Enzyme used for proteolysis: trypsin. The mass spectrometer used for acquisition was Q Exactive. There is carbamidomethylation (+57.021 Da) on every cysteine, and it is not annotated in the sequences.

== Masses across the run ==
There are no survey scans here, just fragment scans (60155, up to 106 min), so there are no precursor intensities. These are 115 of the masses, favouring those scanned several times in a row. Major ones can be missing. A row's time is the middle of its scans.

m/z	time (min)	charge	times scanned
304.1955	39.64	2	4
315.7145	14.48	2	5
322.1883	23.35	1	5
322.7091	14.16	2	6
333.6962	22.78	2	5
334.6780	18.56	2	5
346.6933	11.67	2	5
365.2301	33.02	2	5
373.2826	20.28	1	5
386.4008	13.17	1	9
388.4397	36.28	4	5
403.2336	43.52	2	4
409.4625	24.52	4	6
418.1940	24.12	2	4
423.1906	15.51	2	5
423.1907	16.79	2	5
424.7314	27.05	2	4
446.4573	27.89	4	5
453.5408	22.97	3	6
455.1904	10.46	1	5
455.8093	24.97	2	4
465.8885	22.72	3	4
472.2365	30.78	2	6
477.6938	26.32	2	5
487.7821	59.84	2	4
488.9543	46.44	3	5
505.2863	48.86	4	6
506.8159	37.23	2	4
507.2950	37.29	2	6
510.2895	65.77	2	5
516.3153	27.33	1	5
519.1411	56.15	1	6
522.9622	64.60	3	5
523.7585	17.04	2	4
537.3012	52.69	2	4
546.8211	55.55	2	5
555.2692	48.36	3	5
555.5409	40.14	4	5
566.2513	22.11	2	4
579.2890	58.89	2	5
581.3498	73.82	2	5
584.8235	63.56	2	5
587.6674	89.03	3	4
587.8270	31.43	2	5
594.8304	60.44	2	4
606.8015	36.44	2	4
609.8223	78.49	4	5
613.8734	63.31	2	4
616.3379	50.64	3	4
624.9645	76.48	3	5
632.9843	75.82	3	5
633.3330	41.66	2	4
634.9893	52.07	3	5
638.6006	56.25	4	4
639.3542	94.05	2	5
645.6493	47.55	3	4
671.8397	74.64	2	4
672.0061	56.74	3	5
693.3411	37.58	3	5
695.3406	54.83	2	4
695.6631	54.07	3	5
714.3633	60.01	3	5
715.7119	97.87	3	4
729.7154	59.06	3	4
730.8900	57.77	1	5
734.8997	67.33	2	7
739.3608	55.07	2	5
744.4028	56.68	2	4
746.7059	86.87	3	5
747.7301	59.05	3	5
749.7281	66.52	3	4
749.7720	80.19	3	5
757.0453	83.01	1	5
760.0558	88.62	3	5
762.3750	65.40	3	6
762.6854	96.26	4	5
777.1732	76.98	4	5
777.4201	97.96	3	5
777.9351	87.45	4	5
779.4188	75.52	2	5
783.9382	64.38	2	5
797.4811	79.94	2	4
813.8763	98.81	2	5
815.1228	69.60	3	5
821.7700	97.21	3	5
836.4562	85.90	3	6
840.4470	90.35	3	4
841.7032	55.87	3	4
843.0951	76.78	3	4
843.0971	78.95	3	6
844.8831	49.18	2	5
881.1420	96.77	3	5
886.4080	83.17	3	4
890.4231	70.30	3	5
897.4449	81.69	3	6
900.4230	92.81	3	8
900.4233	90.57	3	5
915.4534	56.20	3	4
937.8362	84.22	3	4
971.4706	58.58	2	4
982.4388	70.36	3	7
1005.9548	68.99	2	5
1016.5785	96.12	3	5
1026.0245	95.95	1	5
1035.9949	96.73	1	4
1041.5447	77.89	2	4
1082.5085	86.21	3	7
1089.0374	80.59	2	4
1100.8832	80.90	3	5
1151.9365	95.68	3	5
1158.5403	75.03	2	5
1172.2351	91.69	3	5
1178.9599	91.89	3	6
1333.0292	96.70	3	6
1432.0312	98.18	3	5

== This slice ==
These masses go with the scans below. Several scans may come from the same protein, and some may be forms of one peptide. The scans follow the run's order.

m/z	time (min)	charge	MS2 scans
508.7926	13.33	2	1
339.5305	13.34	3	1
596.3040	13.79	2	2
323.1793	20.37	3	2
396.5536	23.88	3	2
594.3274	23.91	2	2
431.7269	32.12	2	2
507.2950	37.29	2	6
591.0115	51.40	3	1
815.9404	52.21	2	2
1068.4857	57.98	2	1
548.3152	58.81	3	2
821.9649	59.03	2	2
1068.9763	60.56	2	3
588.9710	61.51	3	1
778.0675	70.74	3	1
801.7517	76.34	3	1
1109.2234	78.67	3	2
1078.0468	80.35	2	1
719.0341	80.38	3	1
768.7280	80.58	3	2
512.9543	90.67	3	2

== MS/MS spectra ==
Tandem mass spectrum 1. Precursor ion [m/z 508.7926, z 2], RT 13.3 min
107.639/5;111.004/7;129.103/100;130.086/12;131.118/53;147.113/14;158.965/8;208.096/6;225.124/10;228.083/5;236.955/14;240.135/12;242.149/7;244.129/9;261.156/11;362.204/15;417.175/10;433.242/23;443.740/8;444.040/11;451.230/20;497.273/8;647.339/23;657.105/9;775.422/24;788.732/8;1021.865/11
Top hit: IQKDVATNK (confidence 0.99)
Assigned peaks:
- y1-H2O, 129.103
- y7, 775.422
- y6, 647.339
- y4, 433.242
- y3, 362.204
- y1, 147.113
- y1-NH3, 130.086
- y2, 261.156
- b2-NH3, 225.124
- y2-NH3, 244.129
- y8-NH3²⁺, 443.740
- b2, 242.149

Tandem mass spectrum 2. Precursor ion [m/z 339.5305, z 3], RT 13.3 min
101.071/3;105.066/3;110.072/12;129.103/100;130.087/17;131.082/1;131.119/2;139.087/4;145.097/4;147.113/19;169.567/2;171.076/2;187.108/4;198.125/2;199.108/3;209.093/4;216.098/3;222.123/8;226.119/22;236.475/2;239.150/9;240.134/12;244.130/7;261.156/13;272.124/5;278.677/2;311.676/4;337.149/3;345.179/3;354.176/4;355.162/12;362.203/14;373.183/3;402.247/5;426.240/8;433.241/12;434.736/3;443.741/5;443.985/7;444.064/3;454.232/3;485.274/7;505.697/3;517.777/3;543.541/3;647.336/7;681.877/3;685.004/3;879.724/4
The same neutral mass as scan 1, at another charge and at about the same time. Shared peaks include that scan's y1, y2, y3, y4 and y6.
Top hit: IQKDVATNK (confidence 0.99)
Assigned peaks:
- y1-H2O, 129.103
- y1, 147.113
- y1-NH3, 130.087
- y3, 362.203
- y2, 261.156
- y4, 433.241
- y6, 647.336
- y2-NH3, 244.130
- b4, 485.274
- y8-NH3²⁺, 443.741
- y3-NH3, 345.179
- immonium Q, 101.071
- y2²⁺, 131.082

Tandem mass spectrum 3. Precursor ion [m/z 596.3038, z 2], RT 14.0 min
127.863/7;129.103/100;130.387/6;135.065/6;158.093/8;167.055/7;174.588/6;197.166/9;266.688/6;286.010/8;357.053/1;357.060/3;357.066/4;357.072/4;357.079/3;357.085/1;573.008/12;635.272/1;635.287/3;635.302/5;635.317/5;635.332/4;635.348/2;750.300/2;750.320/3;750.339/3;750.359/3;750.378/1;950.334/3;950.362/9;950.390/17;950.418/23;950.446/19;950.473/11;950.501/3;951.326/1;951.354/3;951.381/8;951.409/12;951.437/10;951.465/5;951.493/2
Top hit: KLAEDSSTQGR (confidence 0.90)
Assigned peaks:
- y9, 950.418
- y1-NH3, 158.093
- y6, 635.317
- y7, 750.339

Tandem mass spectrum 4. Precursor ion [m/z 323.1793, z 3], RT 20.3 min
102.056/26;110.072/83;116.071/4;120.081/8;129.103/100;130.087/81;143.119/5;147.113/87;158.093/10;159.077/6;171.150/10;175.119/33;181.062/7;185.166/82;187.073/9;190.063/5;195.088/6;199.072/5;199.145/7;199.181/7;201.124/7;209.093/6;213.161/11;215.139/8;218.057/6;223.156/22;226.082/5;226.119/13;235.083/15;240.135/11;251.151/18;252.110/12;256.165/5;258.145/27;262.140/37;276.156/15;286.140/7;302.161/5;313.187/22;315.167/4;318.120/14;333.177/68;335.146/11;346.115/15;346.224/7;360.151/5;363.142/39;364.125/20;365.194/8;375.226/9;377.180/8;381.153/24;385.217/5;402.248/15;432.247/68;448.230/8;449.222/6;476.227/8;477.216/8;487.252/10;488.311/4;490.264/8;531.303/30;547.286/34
Top hit: VENHLIDK (confidence 0.99)
Assigned peaks:
- y1-H2O, 129.103
- y1, 147.113
- immonium H, 110.072
- y1-NH3, 130.087
- internal ENH-H2O, 363.142
- y2, 262.140
- immonium E, 102.056
- internal ENH, 381.153
- y5²⁺, 313.187
- y3, 375.226
- internal NHL, 365.194
- a2, 201.124
- a3, 315.167
- y4, 488.311

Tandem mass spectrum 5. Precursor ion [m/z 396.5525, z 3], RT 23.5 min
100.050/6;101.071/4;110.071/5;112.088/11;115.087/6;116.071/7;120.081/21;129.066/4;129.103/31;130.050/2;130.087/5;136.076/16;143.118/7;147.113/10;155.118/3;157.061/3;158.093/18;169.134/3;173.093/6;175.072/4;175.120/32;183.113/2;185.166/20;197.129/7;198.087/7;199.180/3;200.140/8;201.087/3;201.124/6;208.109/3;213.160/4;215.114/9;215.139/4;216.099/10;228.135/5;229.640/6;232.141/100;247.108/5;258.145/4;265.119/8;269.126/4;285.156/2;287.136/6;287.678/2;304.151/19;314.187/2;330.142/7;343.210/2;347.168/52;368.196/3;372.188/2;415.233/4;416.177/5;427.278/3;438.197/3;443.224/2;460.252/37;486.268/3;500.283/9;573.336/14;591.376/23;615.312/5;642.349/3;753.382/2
Top hit: AKNTAEIIDGR (confidence 0.98)
Assigned peaks:
- y2, 232.141
- y3, 347.168
- y4, 460.252
- y1, 175.120
- y1-NH3, 158.093
- y5, 573.336
- immonium R-NH3, 112.088
- internal NT, 216.099
- y2-NH3, 215.114
- b2, 200.140
- internal NT-H2O, 198.087
- y3-NH3, 330.142
- internal TA, 173.093
- internal NTA, 287.136
- b6, 615.312
- internal NTAE, 416.177
- b4, 415.233
- internal NTA-H2O, 269.126
- internal AE, 201.087
- b5, 486.268
- y4-NH3, 443.224
- b2-NH3, 183.113

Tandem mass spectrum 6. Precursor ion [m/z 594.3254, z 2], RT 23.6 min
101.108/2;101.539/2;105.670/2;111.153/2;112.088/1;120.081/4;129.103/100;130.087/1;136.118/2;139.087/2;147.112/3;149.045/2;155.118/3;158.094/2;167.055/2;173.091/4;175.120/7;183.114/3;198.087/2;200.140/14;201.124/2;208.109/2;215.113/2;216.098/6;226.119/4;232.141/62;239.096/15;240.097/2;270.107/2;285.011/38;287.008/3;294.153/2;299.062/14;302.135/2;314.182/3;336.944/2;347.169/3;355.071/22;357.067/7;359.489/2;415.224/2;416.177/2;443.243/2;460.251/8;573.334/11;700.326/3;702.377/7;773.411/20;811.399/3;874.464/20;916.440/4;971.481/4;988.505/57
Same neutral mass as scan 5, in a different charge state and at about the same time. Recurring here: that scan's b2, b4, y1, y2, y3, y4 and y5.
Top hit: AKNTAEIIDGR (confidence 0.99)
Assigned peaks:
- y2, 232.141
- y9, 988.505
- y8, 874.464
- y7, 773.411
- b2, 200.140
- y5, 573.334
- y4, 460.251
- y6, 702.377
- y1, 175.120
- internal NT, 216.098
- y9-NH3, 971.481
- internal TA, 173.091
- b2-NH3, 183.114
- y3, 347.169
- b3, 314.182
- internal NTAE, 416.177
- y2-NH3, 215.113
- b4, 415.224
- internal TAE, 302.135
- immonium K, 101.108
- y1-NH3, 158.094
- internal NT-H2O, 198.087
- immonium R-NH3, 112.088

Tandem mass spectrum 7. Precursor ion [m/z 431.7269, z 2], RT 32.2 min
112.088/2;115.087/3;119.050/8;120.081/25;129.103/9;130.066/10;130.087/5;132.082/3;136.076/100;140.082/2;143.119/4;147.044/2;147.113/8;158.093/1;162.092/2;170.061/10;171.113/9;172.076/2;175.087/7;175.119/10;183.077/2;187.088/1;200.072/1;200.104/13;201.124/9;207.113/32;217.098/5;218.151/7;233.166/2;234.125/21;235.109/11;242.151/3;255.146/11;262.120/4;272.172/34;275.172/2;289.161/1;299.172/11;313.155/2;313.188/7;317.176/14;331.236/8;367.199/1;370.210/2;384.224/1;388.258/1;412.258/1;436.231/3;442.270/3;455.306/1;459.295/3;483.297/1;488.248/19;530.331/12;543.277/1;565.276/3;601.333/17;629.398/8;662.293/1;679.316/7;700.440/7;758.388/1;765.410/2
Top hit: NFISEPR (confidence 0.95)
Assigned peaks:
- y2, 272.172
- immonium F, 120.081
- a2, 234.125
- y4, 488.248
- y5, 601.333
- y2-NH3, 255.146
- y1, 175.119
- b2, 262.120
- immonium R-NH3, 112.088
- y1-NH3, 158.093
Likely interfering peptide: YAVAQLAK (2+, m/z 432.26): y1 147.113, y2 218.151, b2 235.109, y3 331.236, y4 459.295, y5 530.331, y6 629.398, y7 700.440

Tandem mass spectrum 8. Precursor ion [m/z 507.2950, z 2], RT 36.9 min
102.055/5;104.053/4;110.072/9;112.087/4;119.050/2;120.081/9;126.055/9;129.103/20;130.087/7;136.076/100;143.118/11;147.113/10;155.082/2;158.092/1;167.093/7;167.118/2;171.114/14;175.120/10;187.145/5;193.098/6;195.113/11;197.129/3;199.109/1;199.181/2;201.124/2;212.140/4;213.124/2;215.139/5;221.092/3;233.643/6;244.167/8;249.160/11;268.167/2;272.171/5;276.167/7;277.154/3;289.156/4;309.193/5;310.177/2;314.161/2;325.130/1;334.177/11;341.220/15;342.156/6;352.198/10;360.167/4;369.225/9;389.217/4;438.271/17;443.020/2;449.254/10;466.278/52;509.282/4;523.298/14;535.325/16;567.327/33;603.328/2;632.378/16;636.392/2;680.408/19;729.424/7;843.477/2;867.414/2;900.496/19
Top hit: IGYITPPPR (confidence 0.99)
Assigned peaks:
- immonium Y, 136.076
- y4, 466.278
- y5, 567.327
- y6, 680.408
- y8, 900.496
- b2, 171.114
- a2, 143.118
- b3, 334.177
- internal PP, 195.113
- internal YI-CO, 249.160
- y1, 175.120
- y4-NH3, 449.254
- y3-NH3, 352.198
- y3, 369.225
- y4²⁺, 233.643
- internal GY-CO, 193.098
- y2, 272.171
- internal IT, 215.139
- internal IT-CO, 187.145
- immonium R-NH3, 112.087
- internal IT-H2O, 197.129
- internal YI, 277.154
- internal GY, 221.092
- y7, 843.477
- internal PP-CO, 167.118
- internal TP, 199.109
- y1-NH3, 158.092

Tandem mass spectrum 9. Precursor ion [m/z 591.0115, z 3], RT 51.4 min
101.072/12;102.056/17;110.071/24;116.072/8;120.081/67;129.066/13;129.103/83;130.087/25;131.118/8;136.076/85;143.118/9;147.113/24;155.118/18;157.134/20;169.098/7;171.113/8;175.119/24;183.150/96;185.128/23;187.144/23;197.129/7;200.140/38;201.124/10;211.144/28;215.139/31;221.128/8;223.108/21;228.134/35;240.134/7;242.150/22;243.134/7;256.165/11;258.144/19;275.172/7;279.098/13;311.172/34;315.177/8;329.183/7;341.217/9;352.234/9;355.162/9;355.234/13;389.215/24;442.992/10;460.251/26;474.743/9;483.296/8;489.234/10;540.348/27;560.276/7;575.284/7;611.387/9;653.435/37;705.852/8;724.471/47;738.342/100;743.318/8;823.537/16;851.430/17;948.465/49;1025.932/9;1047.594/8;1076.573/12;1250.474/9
Top hit: KLQVAIAVPIYDANQK (confidence 0.99)
Assigned peaks:
- y6, 738.342
- immonium Y, 136.076
- y1-H2O, 129.103
- b7, 724.471
- b6, 653.435
- b5, 540.348
- y4, 460.251
- y1-NH3, 130.087
- y1, 147.113
- y3, 389.215
- y2-NH3, 258.144
- y7, 851.430
- b8, 823.537
- internal VAIA, 355.234
- immonium Q, 101.072
- internal AIA, 256.165
- internal PIYD, 489.234
- y8²⁺, 474.743
- b3-H2O, 352.234
- internal LQV, 341.217
- y2, 275.172
- y5, 575.284

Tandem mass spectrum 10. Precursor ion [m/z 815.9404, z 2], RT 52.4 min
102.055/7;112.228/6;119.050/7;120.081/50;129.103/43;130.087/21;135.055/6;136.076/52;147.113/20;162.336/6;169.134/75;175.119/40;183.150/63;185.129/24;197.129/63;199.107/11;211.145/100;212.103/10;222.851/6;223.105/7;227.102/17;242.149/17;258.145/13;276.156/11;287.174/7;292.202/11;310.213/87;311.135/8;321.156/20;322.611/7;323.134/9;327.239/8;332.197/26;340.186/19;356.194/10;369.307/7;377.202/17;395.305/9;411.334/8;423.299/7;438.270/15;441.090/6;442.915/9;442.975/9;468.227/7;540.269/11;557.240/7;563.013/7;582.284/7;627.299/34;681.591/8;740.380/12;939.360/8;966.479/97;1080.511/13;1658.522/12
Top hit: LPVLQNPELSYTEK (confidence 0.99)
Assigned peaks:
- b2, 211.145
- y8, 966.479
- b3, 310.213
- internal PV-CO, 169.134
- a2, 183.150
- internal PV, 197.129
- immonium Y, 136.076
- y1-H2O, 129.103
- y5, 627.299
- y1-NH3, 130.087
- y1, 147.113
- internal PEL, 340.186
- y3, 377.202
- internal LQ, 242.149
- internal PE, 227.102
- internal PVLQ, 438.270
- y9, 1080.511
- y2-H2O, 258.145
- y6, 740.380
- internal PE-CO, 199.107
- y2, 276.156
- y4, 540.269
- b3-H2O, 292.202
- internal LQN, 356.194
- internal NP, 212.103
- a4, 395.305
- immonium E, 102.055
- b4, 423.299

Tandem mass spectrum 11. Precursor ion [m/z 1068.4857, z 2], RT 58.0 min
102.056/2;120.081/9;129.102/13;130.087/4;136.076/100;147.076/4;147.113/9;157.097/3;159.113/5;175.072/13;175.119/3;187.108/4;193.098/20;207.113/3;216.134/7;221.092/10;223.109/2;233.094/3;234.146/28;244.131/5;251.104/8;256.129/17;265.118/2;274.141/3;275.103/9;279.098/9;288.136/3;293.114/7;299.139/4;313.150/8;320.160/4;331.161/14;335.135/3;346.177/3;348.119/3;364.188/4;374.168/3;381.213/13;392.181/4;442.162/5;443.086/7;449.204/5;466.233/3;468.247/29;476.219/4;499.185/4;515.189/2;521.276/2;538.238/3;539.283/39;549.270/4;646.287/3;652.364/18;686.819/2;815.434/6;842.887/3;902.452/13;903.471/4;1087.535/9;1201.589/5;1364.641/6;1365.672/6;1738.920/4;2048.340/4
Top hit: SSVGYYDYNGQSYIASFSK (confidence 0.99)
Assigned peaks:
- immonium Y, 136.076
- y5, 539.283
- y4, 468.247
- y2, 234.146
- internal GY-CO, 193.098
- y6, 652.364
- b3-H2O, 256.129
- b4, 331.161
- y8, 902.452
- y1-H2O, 129.102
- y3, 381.213
- b2, 175.072
- internal GY, 221.092
- y1, 147.113
- internal YD, 279.098
- y10, 1087.535
- immonium F, 120.081
- internal SY, 251.104
- b4-H2O, 313.150
- y2-H2O, 216.134
- y7, 815.434
- y12, 1364.641
- internal YYD, 442.162
- internal SV-CO, 159.113
- y11, 1201.589
- internal SVG, 244.131
- internal GYYD, 499.185
- y3-NH3, 364.188
- y1-NH3, 130.087
- internal SV, 187.108
- b5-H2O, 476.219
- internal VGY, 320.160
- a2, 147.076
- internal YNG, 335.135
- internal VG, 157.097
- internal SY-H2O, 233.094
- b3, 274.141
- internal SY-CO, 223.109
- y5-H2O, 521.276

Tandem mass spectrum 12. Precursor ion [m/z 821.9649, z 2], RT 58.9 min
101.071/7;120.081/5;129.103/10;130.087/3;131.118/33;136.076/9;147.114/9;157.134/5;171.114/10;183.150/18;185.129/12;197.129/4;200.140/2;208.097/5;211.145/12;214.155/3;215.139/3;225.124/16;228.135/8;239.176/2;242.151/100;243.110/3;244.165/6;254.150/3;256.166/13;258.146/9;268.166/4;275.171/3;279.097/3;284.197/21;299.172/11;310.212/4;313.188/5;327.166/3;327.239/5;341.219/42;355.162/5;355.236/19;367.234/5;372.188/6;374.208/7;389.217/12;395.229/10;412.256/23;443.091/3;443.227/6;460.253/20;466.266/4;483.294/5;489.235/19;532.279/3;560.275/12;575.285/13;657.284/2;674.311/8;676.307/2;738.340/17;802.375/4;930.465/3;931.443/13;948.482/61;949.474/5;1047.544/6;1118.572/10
Compared with scan 9, the neutral mass is about 128.10 Da lighter. The peaks in common include that scan's y1, y2, y3, y4, y5 and y6. Shifted by that mass: that scan's b5 to 412.256 (b4 here).
Top hit: LQVAIAVPIYDANQK (confidence 0.99)
Assigned peaks:
- b2, 242.151
- y8, 948.482
- b3, 341.219
- b4, 412.256
- internal VAI, 284.197
- y4, 460.253
- internal VAIA, 355.236
- internal PIYD, 489.235
- internal PI-CO, 183.150
- y6, 738.340
- b2-NH3, 225.124
- y8-NH3, 931.443
- y5, 575.285
- internal AIA, 256.166
- internal AI, 185.129
- internal PI, 211.145
- internal PIYDA, 560.275
- y3, 389.217
- internal QVA, 299.172
- b4-NH3, 395.229
- y1-H2O, 129.103
- internal VA, 171.114
- y10, 1118.572
- y1, 147.114
- y2-NH3, 258.146
- immonium Y, 136.076
- internal QV, 228.135
- internal PIY, 374.208
- immonium Q, 101.071
- y9, 1047.544
- y4-NH3, 443.227
- y3-NH3, 372.188
- internal AI-CO, 157.134
- internal VPI, 310.212
- internal AVP, 268.166
- internal VP, 197.129
- a2, 214.155
- y8-H2O, 930.465
- internal NQ, 243.110
- y2, 275.171
- y1-NH3, 130.087
- internal YD, 279.097
- internal QV-CO, 200.140

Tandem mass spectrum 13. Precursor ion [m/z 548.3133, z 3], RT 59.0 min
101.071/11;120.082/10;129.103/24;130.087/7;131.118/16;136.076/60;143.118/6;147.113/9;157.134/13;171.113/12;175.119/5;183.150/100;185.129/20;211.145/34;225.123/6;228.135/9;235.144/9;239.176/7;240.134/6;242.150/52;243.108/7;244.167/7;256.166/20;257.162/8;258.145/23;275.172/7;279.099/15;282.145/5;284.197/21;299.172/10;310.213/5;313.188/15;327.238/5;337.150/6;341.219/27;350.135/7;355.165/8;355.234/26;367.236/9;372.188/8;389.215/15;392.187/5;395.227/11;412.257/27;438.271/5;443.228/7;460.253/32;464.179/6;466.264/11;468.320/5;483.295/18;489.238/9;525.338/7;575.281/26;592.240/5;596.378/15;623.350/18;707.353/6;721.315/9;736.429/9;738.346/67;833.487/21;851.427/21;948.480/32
The same neutral mass as scan 12, at another charge and at about the same time. Shared peaks include scan 12's b4, y1, y2, y3, y4, y5, y6 and y8.
Top hit: LQVAIAVPIYDANQK (confidence 0.99)
Assigned peaks:
- internal PI-CO, 183.150
- y6, 738.346
- immonium Y, 136.076
- b2, 242.150
- internal PI, 211.145
- y4, 460.253
- y8, 948.480
- b4, 412.257
- b3, 341.219
- y5, 575.281
- internal VAIA, 355.234
- y1-H2O, 129.103
- y2-NH3, 258.145
- internal VAI, 284.197
- y7, 851.427
- internal AI, 185.129
- internal AIA, 256.166
- y3, 389.215
- internal YD, 279.099
- b6, 596.378
- internal AI-CO, 157.134
- internal VA, 171.113
- b4-NH3, 395.227
- immonium Q, 101.071
- internal QVA, 299.172
- y1, 147.113
- internal PIYD, 489.238
- y6-NH3, 721.315
- internal QV, 228.135
- y2-H2O, 257.162
- y3-NH3, 372.188
- internal NQ, 243.108
- y4-NH3, 443.228
- y1-NH3, 130.087
- b5, 525.338
- y2, 275.172
- internal YDA, 350.135
- internal VA-CO, 143.118
- b2-NH3, 225.123
- internal YDAN, 464.179
- internal VPI, 310.213

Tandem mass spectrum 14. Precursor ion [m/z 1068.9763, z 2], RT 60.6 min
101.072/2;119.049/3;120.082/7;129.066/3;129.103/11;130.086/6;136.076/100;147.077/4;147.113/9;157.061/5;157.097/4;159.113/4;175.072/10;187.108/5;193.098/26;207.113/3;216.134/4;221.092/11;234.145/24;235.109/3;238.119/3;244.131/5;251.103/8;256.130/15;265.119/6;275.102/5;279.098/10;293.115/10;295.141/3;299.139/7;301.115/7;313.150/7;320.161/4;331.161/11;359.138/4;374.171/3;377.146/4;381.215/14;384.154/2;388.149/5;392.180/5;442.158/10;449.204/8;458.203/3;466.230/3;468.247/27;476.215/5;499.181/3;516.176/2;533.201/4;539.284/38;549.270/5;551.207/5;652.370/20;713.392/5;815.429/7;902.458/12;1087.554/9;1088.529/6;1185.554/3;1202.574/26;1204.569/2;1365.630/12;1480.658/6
Compared with scan 11, this peptide measures about 0.98 Da heavier. The peaks in common include scan 11's y2, y3, y4, y5, y6, y7, y8 and y10. Shifted by that mass: that scan's y11 to 1202.574, y12 to 1365.630.
Top hit: SSVGYYDYN(+0.98)GQSYIASFSK (confidence 0.70) / SSVGYYDYNGQ(+0.98)SYIASFSK (confidence 0.20)
Assigned peaks (top candidate):
- immonium Y, 136.076
- y5, 539.284
- y4, 468.247
- y11, 1202.574
- internal GY-CO, 193.098
- y2, 234.145
- y6, 652.370
- b3-H2O, 256.130
- y3, 381.215
- y8, 902.458
- y12, 1365.630
- b4, 331.161
- internal GY, 221.092
- y1-H2O, 129.103
- internal YD, 279.098
- b2, 175.072
- internal YYD, 442.158
- y10, 1087.554
- y1, 147.113
- internal SY, 251.103
- b4-H2O, 313.150
- internal N(+0.98)GQ, 301.115
- immonium F, 120.082
- y7, 815.429
- y1-NH3, 130.086
- y13, 1480.658
- internal SV, 187.108
- internal SVG, 244.131
- internal N(+0.98)GQS, 388.149
- b5-H2O, 476.215
- b2-H2O, 157.061
- a2, 147.077
- y2-H2O, 216.134
- internal VG, 157.097
- internal VGY, 320.161
- internal SV-CO, 159.113
- internal SF, 235.109
- internal GYYD, 499.181
- internal SF-CO, 207.113
- y11-NH3, 1185.554
- immonium Q, 101.072
- internal GYY, 384.154

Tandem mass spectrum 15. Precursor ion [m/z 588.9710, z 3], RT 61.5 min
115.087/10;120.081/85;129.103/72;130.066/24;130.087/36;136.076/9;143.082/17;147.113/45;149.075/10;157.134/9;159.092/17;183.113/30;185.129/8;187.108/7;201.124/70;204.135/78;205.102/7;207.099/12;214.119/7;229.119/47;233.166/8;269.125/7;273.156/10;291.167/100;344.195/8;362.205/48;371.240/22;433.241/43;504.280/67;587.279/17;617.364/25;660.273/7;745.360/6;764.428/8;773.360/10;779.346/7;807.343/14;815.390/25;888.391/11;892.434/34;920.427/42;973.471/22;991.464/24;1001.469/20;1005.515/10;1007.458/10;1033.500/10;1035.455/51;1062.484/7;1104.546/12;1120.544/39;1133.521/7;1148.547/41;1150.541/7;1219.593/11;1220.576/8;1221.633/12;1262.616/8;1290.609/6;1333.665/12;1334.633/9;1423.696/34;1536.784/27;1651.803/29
Top hit: IDISDRDWFIAAASGK (confidence 0.99)
Assigned peaks:
- y3, 291.167
- immonium F, 120.081
- y2, 204.135
- y1-H2O, 129.103
- a2, 201.124
- y6, 504.280
- y4, 362.205
- b2, 229.119
- y1, 147.113
- y5, 433.241
- b9, 1148.547
- a9, 1120.544
- y1-NH3, 130.087
- y13, 1423.696
- y15, 1651.803
- y14, 1536.784
- b7, 815.390
- y7, 617.364
- a8, 973.471
- b8, 1001.469
- internal AA, 143.082
- immonium W, 159.092
- y11, 1221.633
- internal AA-CO, 115.087
- y3-H2O, 273.156
- internal IA-CO, 157.134
- y8, 764.428
- y4-H2O, 344.195
- internal IA, 185.129
- internal AAA, 214.119
- y2-NH3, 187.108

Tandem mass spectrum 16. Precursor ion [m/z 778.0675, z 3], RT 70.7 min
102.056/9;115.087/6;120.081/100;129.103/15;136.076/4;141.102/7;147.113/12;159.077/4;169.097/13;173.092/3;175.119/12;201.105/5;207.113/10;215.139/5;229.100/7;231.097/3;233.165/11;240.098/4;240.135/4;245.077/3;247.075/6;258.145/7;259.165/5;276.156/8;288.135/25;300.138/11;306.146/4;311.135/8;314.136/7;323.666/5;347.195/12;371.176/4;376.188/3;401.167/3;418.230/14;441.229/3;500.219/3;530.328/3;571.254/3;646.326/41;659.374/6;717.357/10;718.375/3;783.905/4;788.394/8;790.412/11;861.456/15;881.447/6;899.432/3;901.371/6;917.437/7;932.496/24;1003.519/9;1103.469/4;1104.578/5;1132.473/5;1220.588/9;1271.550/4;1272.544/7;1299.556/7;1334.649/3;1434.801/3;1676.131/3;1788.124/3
Top hit: QQALTQAASVTETAAAMEEIIR (confidence 0.90)
Assigned peaks:
- y8, 932.496
- y7, 861.456
- y1, 175.119
- y6, 790.412
- y13²⁺, 717.357
- y9, 1003.519
- immonium E, 102.056
- b3-NH3, 311.135
- internal ASV, 258.145
- y5, 659.374
- b9-H2O, 881.447
- y10, 1104.578
- b2-NH3, 240.098
- internal ASV-H2O, 240.135
- y4, 530.328
- y12, 1334.649

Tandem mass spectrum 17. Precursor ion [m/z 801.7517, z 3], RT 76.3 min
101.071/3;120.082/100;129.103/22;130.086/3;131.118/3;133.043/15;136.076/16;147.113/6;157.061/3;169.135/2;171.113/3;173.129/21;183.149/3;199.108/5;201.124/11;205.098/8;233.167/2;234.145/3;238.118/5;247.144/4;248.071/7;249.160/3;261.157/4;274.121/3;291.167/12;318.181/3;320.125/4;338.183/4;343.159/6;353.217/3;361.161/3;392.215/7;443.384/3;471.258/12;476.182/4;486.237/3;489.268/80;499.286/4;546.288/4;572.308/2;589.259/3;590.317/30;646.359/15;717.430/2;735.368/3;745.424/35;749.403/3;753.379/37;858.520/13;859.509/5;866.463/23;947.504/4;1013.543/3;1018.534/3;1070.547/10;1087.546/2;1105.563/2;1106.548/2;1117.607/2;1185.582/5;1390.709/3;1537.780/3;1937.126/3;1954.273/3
Top hit: KLEQFVICSLDGFLYTPTGSK (confidence 0.99)
Assigned peaks:
- immonium F, 120.082
- y5, 489.268
- y7, 753.379
- b6, 745.424
- y6, 590.317
- y8, 866.463
- y1-H2O, 129.103
- internal SL-CO, 173.129
- immonium Y, 136.076
- b5, 646.359
- immonium C(cam), 133.043
- b7, 858.520
- y3, 291.167
- y5-H2O, 471.258
- internal SL, 201.124
- y10, 1070.547
- internal GF, 205.098
- internal CS, 248.071
- y4, 392.215
- y1, 147.113
- internal TP, 199.108
- y11, 1185.582
- internal DGF, 320.125
- internal FV, 247.144
- internal CSLD, 476.182
- b4, 499.286
- internal TP-CO, 171.113
- y1-NH3, 130.086
- b8, 1018.534
- internal IC, 274.121
- b12, 1390.709
- y7-H2O, 735.368
- y2, 234.145
- immonium Q, 101.071
- b3-H2O, 353.217
- y9, 1013.543
- b13, 1537.780
- internal GFL, 318.181
- y6-H2O, 572.308
- a6, 717.430
- b9, 1105.563
- b9-H2O, 1087.546

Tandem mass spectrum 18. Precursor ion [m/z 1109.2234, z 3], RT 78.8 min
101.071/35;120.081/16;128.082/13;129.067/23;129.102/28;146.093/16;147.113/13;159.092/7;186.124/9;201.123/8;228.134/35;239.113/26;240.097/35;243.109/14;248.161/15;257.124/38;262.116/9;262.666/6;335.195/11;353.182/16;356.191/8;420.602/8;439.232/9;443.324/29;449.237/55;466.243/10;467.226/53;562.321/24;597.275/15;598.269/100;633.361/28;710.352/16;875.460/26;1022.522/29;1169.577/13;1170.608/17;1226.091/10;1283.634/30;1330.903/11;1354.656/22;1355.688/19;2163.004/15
Top hit: QQLNMIEEGKQNSSLASLANFFNQAINSTK (confidence 0.90)
Assigned peaks:
- b5-NH3, 598.269
- y4, 449.237
- b4-NH3, 467.226
- b2, 257.124
- a1, 101.071
- b2-NH3, 240.097
- internal LN, 228.134
- y11, 1283.634
- y9, 1022.522
- y1-H2O, 129.102
- y6, 633.361
- b2-H2O, 239.113
- y8, 875.460
- y5, 562.321
- y12, 1354.656
- y22²⁺, 1170.608
- b6-H2O, 710.352
- immonium F, 120.081
- b3-NH3, 353.182
- y2, 248.161
- b5-H2O, 597.275
- internal QN, 243.109
- y10, 1169.577
- y1, 147.113
- y3, 335.195
- b22²⁺, 1226.091
- b4-H2O, 466.243
- internal GK, 186.124
- internal SL, 201.123
- internal QLN, 356.191
- y3-H2O²⁺, 159.092

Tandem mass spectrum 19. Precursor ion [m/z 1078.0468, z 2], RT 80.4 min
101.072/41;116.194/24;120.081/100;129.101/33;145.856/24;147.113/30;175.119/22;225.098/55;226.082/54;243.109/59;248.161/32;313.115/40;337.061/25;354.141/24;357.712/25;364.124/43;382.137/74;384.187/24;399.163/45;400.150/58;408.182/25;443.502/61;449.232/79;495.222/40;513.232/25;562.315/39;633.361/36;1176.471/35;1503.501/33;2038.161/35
Against scan 18, the neutral mass is about 1170.57 Da lighter. The peaks in common include that scan's y1, y2, y4, y5 and y6.
Top hit: QNSSLASLANFFNQAINSTK (confidence 0.90)
Assigned peaks:
- immonium F, 120.081
- y4, 449.232
- b2, 243.109
- b4-NH3, 400.150
- b2-H2O, 225.098
- b2-NH3, 226.082
- b4-H2O, 399.163
- a1, 101.072
- b3-NH3, 313.115
- y5, 562.315
- y6, 633.361
- y1-H2O, 129.101
- y2, 248.161
- y1, 147.113
- b5-NH3, 513.232

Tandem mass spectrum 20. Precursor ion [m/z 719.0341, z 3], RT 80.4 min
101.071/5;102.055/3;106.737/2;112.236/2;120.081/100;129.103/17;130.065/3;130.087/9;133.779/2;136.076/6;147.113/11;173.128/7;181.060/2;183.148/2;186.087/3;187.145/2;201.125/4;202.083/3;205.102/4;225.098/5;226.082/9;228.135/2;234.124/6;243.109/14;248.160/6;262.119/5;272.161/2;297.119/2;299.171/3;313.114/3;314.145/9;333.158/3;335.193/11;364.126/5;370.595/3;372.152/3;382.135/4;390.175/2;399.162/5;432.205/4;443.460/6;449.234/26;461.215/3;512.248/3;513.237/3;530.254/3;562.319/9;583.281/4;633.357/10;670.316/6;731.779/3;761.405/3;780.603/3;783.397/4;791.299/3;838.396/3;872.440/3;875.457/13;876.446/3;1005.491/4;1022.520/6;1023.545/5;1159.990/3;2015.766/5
Same neutral mass as scan 19, in a different charge state and at about the same time. Recurring here: scan 19's b2, y1, y2, y4, y5 and y6.
Top hit: QNSSLASLANFFNQAINSTK (confidence 0.99)
Assigned peaks:
- immonium F, 120.081
- y4, 449.234
- y1-H2O, 129.103
- b2, 243.109
- y8, 875.457
- y1, 147.113
- y3, 335.193
- y6, 633.357
- y5, 562.319
- internal NQA, 314.145
- b2-NH3, 226.082
- y1-NH3, 130.087
- internal SL-CO, 173.128
- y2, 248.160
- b7-H2O, 670.316
- internal NF-CO, 234.124
- y9, 1022.520
- a1, 101.071
- b4-H2O, 399.162
- internal NF, 262.119
- b2-H2O, 225.098
- b6-H2O, 583.281
- y9-NH3, 1005.491
- y4-NH3, 432.205
- internal SL, 201.125
- b8-H2O, 783.397
- y7, 761.405
- internal LAN, 299.171
- internal NS, 202.083
- b5-H2O, 512.248
- internal ANF, 333.158
- b9, 872.440
- internal AN, 186.087
- internal FNQA, 461.215
- b5, 530.254
- b3-NH3, 313.114
- internal FNQ, 390.175
- internal IN, 228.135
- internal SLA, 272.161

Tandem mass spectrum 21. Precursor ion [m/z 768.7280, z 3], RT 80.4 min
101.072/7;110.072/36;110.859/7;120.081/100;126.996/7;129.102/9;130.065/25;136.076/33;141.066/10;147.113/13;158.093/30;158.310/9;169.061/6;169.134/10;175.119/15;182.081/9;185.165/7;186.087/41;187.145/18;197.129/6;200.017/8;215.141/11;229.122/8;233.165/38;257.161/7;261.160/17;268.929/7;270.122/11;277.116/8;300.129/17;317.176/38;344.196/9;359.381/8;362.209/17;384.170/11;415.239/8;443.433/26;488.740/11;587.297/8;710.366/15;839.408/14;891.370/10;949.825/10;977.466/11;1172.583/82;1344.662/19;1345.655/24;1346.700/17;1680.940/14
Top hit: NANWTIFITAPVHEFMGTVR (confidence 0.90)
Assigned peaks:
- immonium F, 120.081
- y10, 1172.583
- b2, 186.087
- internal IF-CO, 233.165
- immonium H, 110.072
- a2, 158.093
- y12 isotope, 1345.655
- y12, 1344.662
- internal TI-CO, 187.145
- internal IF, 261.160
- internal TIF, 362.209
- b3, 300.129
- y1, 175.119
- y6, 710.366
- y7, 839.408
- internal TI, 215.141
- y8²⁺, 488.740
- internal PV-CO, 169.134
- internal TIF-H2O, 344.196
- internal EF, 277.116
- y2-NH3, 257.161
- internal PV, 197.129
- b2-NH3, 169.061

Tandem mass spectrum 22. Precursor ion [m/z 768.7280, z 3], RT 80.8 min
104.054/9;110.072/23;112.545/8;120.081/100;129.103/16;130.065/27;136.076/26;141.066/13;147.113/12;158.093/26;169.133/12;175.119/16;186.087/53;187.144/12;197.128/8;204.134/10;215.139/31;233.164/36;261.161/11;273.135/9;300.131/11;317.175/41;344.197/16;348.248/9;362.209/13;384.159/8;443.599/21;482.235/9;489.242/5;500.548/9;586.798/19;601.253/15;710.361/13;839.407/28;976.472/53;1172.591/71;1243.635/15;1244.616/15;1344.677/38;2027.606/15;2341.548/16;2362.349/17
The same precursor as scan 21 and at about the same time. The peaks in common include that scan's b2, b3, y1, y6, y7, y10 and y12.
Top hit: NANWTIFITAPVHEFMGTVR (confidence 0.90)
Assigned peaks:
- immonium F, 120.081
- y10, 1172.591
- b2, 186.087
- y8, 976.472
- y12, 1344.677
- internal IF-CO, 233.164
- internal TI, 215.139
- y7, 839.407
- a2, 158.093
- immonium H, 110.072
- y10²⁺, 586.798
- internal TIF-H2O, 344.197
- y1, 175.119
- y11, 1243.635
- internal TIF, 362.209
- y6, 710.361
- internal TI-CO, 187.144
- internal PV-CO, 169.133
- b3, 300.131
- internal IF, 261.161
- immonium M, 104.054
- internal PV, 197.128

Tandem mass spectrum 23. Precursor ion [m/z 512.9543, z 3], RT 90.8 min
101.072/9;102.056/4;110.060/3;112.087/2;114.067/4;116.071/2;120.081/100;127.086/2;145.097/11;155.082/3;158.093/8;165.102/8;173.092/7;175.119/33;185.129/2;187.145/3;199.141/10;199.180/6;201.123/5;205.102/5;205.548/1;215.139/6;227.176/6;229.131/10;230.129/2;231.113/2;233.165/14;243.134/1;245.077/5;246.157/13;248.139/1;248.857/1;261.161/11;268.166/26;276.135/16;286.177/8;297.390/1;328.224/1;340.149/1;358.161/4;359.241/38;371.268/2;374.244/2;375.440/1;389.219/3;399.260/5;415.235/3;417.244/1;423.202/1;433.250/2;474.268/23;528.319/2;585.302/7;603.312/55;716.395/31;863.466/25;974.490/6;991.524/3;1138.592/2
Top hit: ATILFQFLEDIAR (confidence 0.99)
Assigned peaks:
- immonium F, 120.081
- y5, 603.312
- y3, 359.241
- y1, 175.119
- y6, 716.395
- b3-H2O, 268.166
- y7, 863.466
- y4, 474.268
- internal FQ, 276.135
- internal LF-CO, 233.165
- y2, 246.157
- internal LF, 261.161
- a2, 145.097
- y2-NH3, 229.131
- immonium Q, 101.072
- y1-NH3, 158.093
- b3, 286.177
- b2, 173.092
- y5-H2O, 585.302
- internal IL-CO, 199.180
- y8-NH3, 974.490
- internal IL, 227.176
- internal TI, 215.139
- internal ED, 245.077
- b4, 399.260
- internal LED, 358.161
- immonium E, 102.056
- internal LFQ, 389.219
- internal TI-CO, 187.145
- y8, 991.524
- b2-H2O, 155.082
- internal IA, 185.129
- b5-H2O, 528.319
- y9, 1138.592
- a4, 371.268
- internal ILF, 374.244
- immonium R-NH3, 112.087
- internal LE, 243.134
- internal FQF, 423.202
- internal TIL, 328.224
- internal LED-H2O, 340.149
- internal FQ-CO, 248.139

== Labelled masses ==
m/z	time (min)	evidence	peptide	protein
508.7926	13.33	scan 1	IQKDVATNK	HAMP domain protein (A0A0B7GWS7)
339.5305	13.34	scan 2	IQKDVATNK	HAMP domain protein (A0A0B7GWS7)
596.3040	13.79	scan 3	KLAEDSSTQGR	a variant or close relative of HAMP domain protein (A0A0B7GWS7)
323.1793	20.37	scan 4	VENHLIDK	HAMP domain protein (A0A0B7GWS7)
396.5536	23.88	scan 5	AKNTAEIIDGR	HAMP domain protein (A0A0B7GWS7)
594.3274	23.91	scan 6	AKNTAEIIDGR	HAMP domain protein (A0A0B7GWS7)
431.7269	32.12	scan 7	NFISEPR	HAMP domain protein (A0A0B7GWS7)
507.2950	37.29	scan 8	IGYITPPPR	HAMP domain protein (A0A0B7GWS7)
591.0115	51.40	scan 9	KLQVAIAVPIYDANQK	HAMP domain protein (A0A0B7GWS7)
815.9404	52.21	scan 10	LPVLQNPELSYTEK	HAMP domain protein (A0A0B7GWS7)
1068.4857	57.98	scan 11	SSVGYYDYNGQSYIASFSK	HAMP domain protein (A0A0B7GWS7)
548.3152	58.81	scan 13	LQVAIAVPIYDANQK	HAMP domain protein (A0A0B7GWS7)
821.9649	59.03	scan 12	LQVAIAVPIYDANQK	HAMP domain protein (A0A0B7GWS7)
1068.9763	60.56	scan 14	SSVGYYDYN(+0.98)GQSYIASFSK (site uncertain)	HAMP domain protein (A0A0B7GWS7)
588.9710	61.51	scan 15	IDISDRDWFIAAASGK	HAMP domain protein (A0A0B7GWS7)
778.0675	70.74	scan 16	QQALTQAASVTETAAAMEEIIR	a variant or close relative of HAMP domain protein (A0A0B7GWS7)
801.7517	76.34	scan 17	KLEQFVICSLDGFLYTPTGSK	HAMP domain protein (A0A0B7GWS7)
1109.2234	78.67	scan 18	QQLNMIEEGKQNSSLASLANFFNQAINSTK	HAMP domain protein (A0A0B7GWS7)
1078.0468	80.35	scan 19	QNSSLASLANFFNQAINSTK	HAMP domain protein (A0A0B7GWS7)
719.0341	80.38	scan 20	QNSSLASLANFFNQAINSTK	HAMP domain protein (A0A0B7GWS7)
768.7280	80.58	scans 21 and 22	NANWTIFITAPVHEFMGTVR	HAMP domain protein (A0A0B7GWS7)
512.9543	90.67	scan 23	ATILFQFLEDIAR	HAMP domain protein (A0A0B7GWS7)

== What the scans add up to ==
- Scans 1, 2, 3, 4, 5, 6, 7, 8, 9, 10, 11, 12, 13, 14, 15, 16, 17, 18, 19, 20, 21, 22 and 23: 17 peptides of HAMP domain protein (TPHV1_70002, A0A0B7GWS7, Treponema phagedenis) or of its close relatives.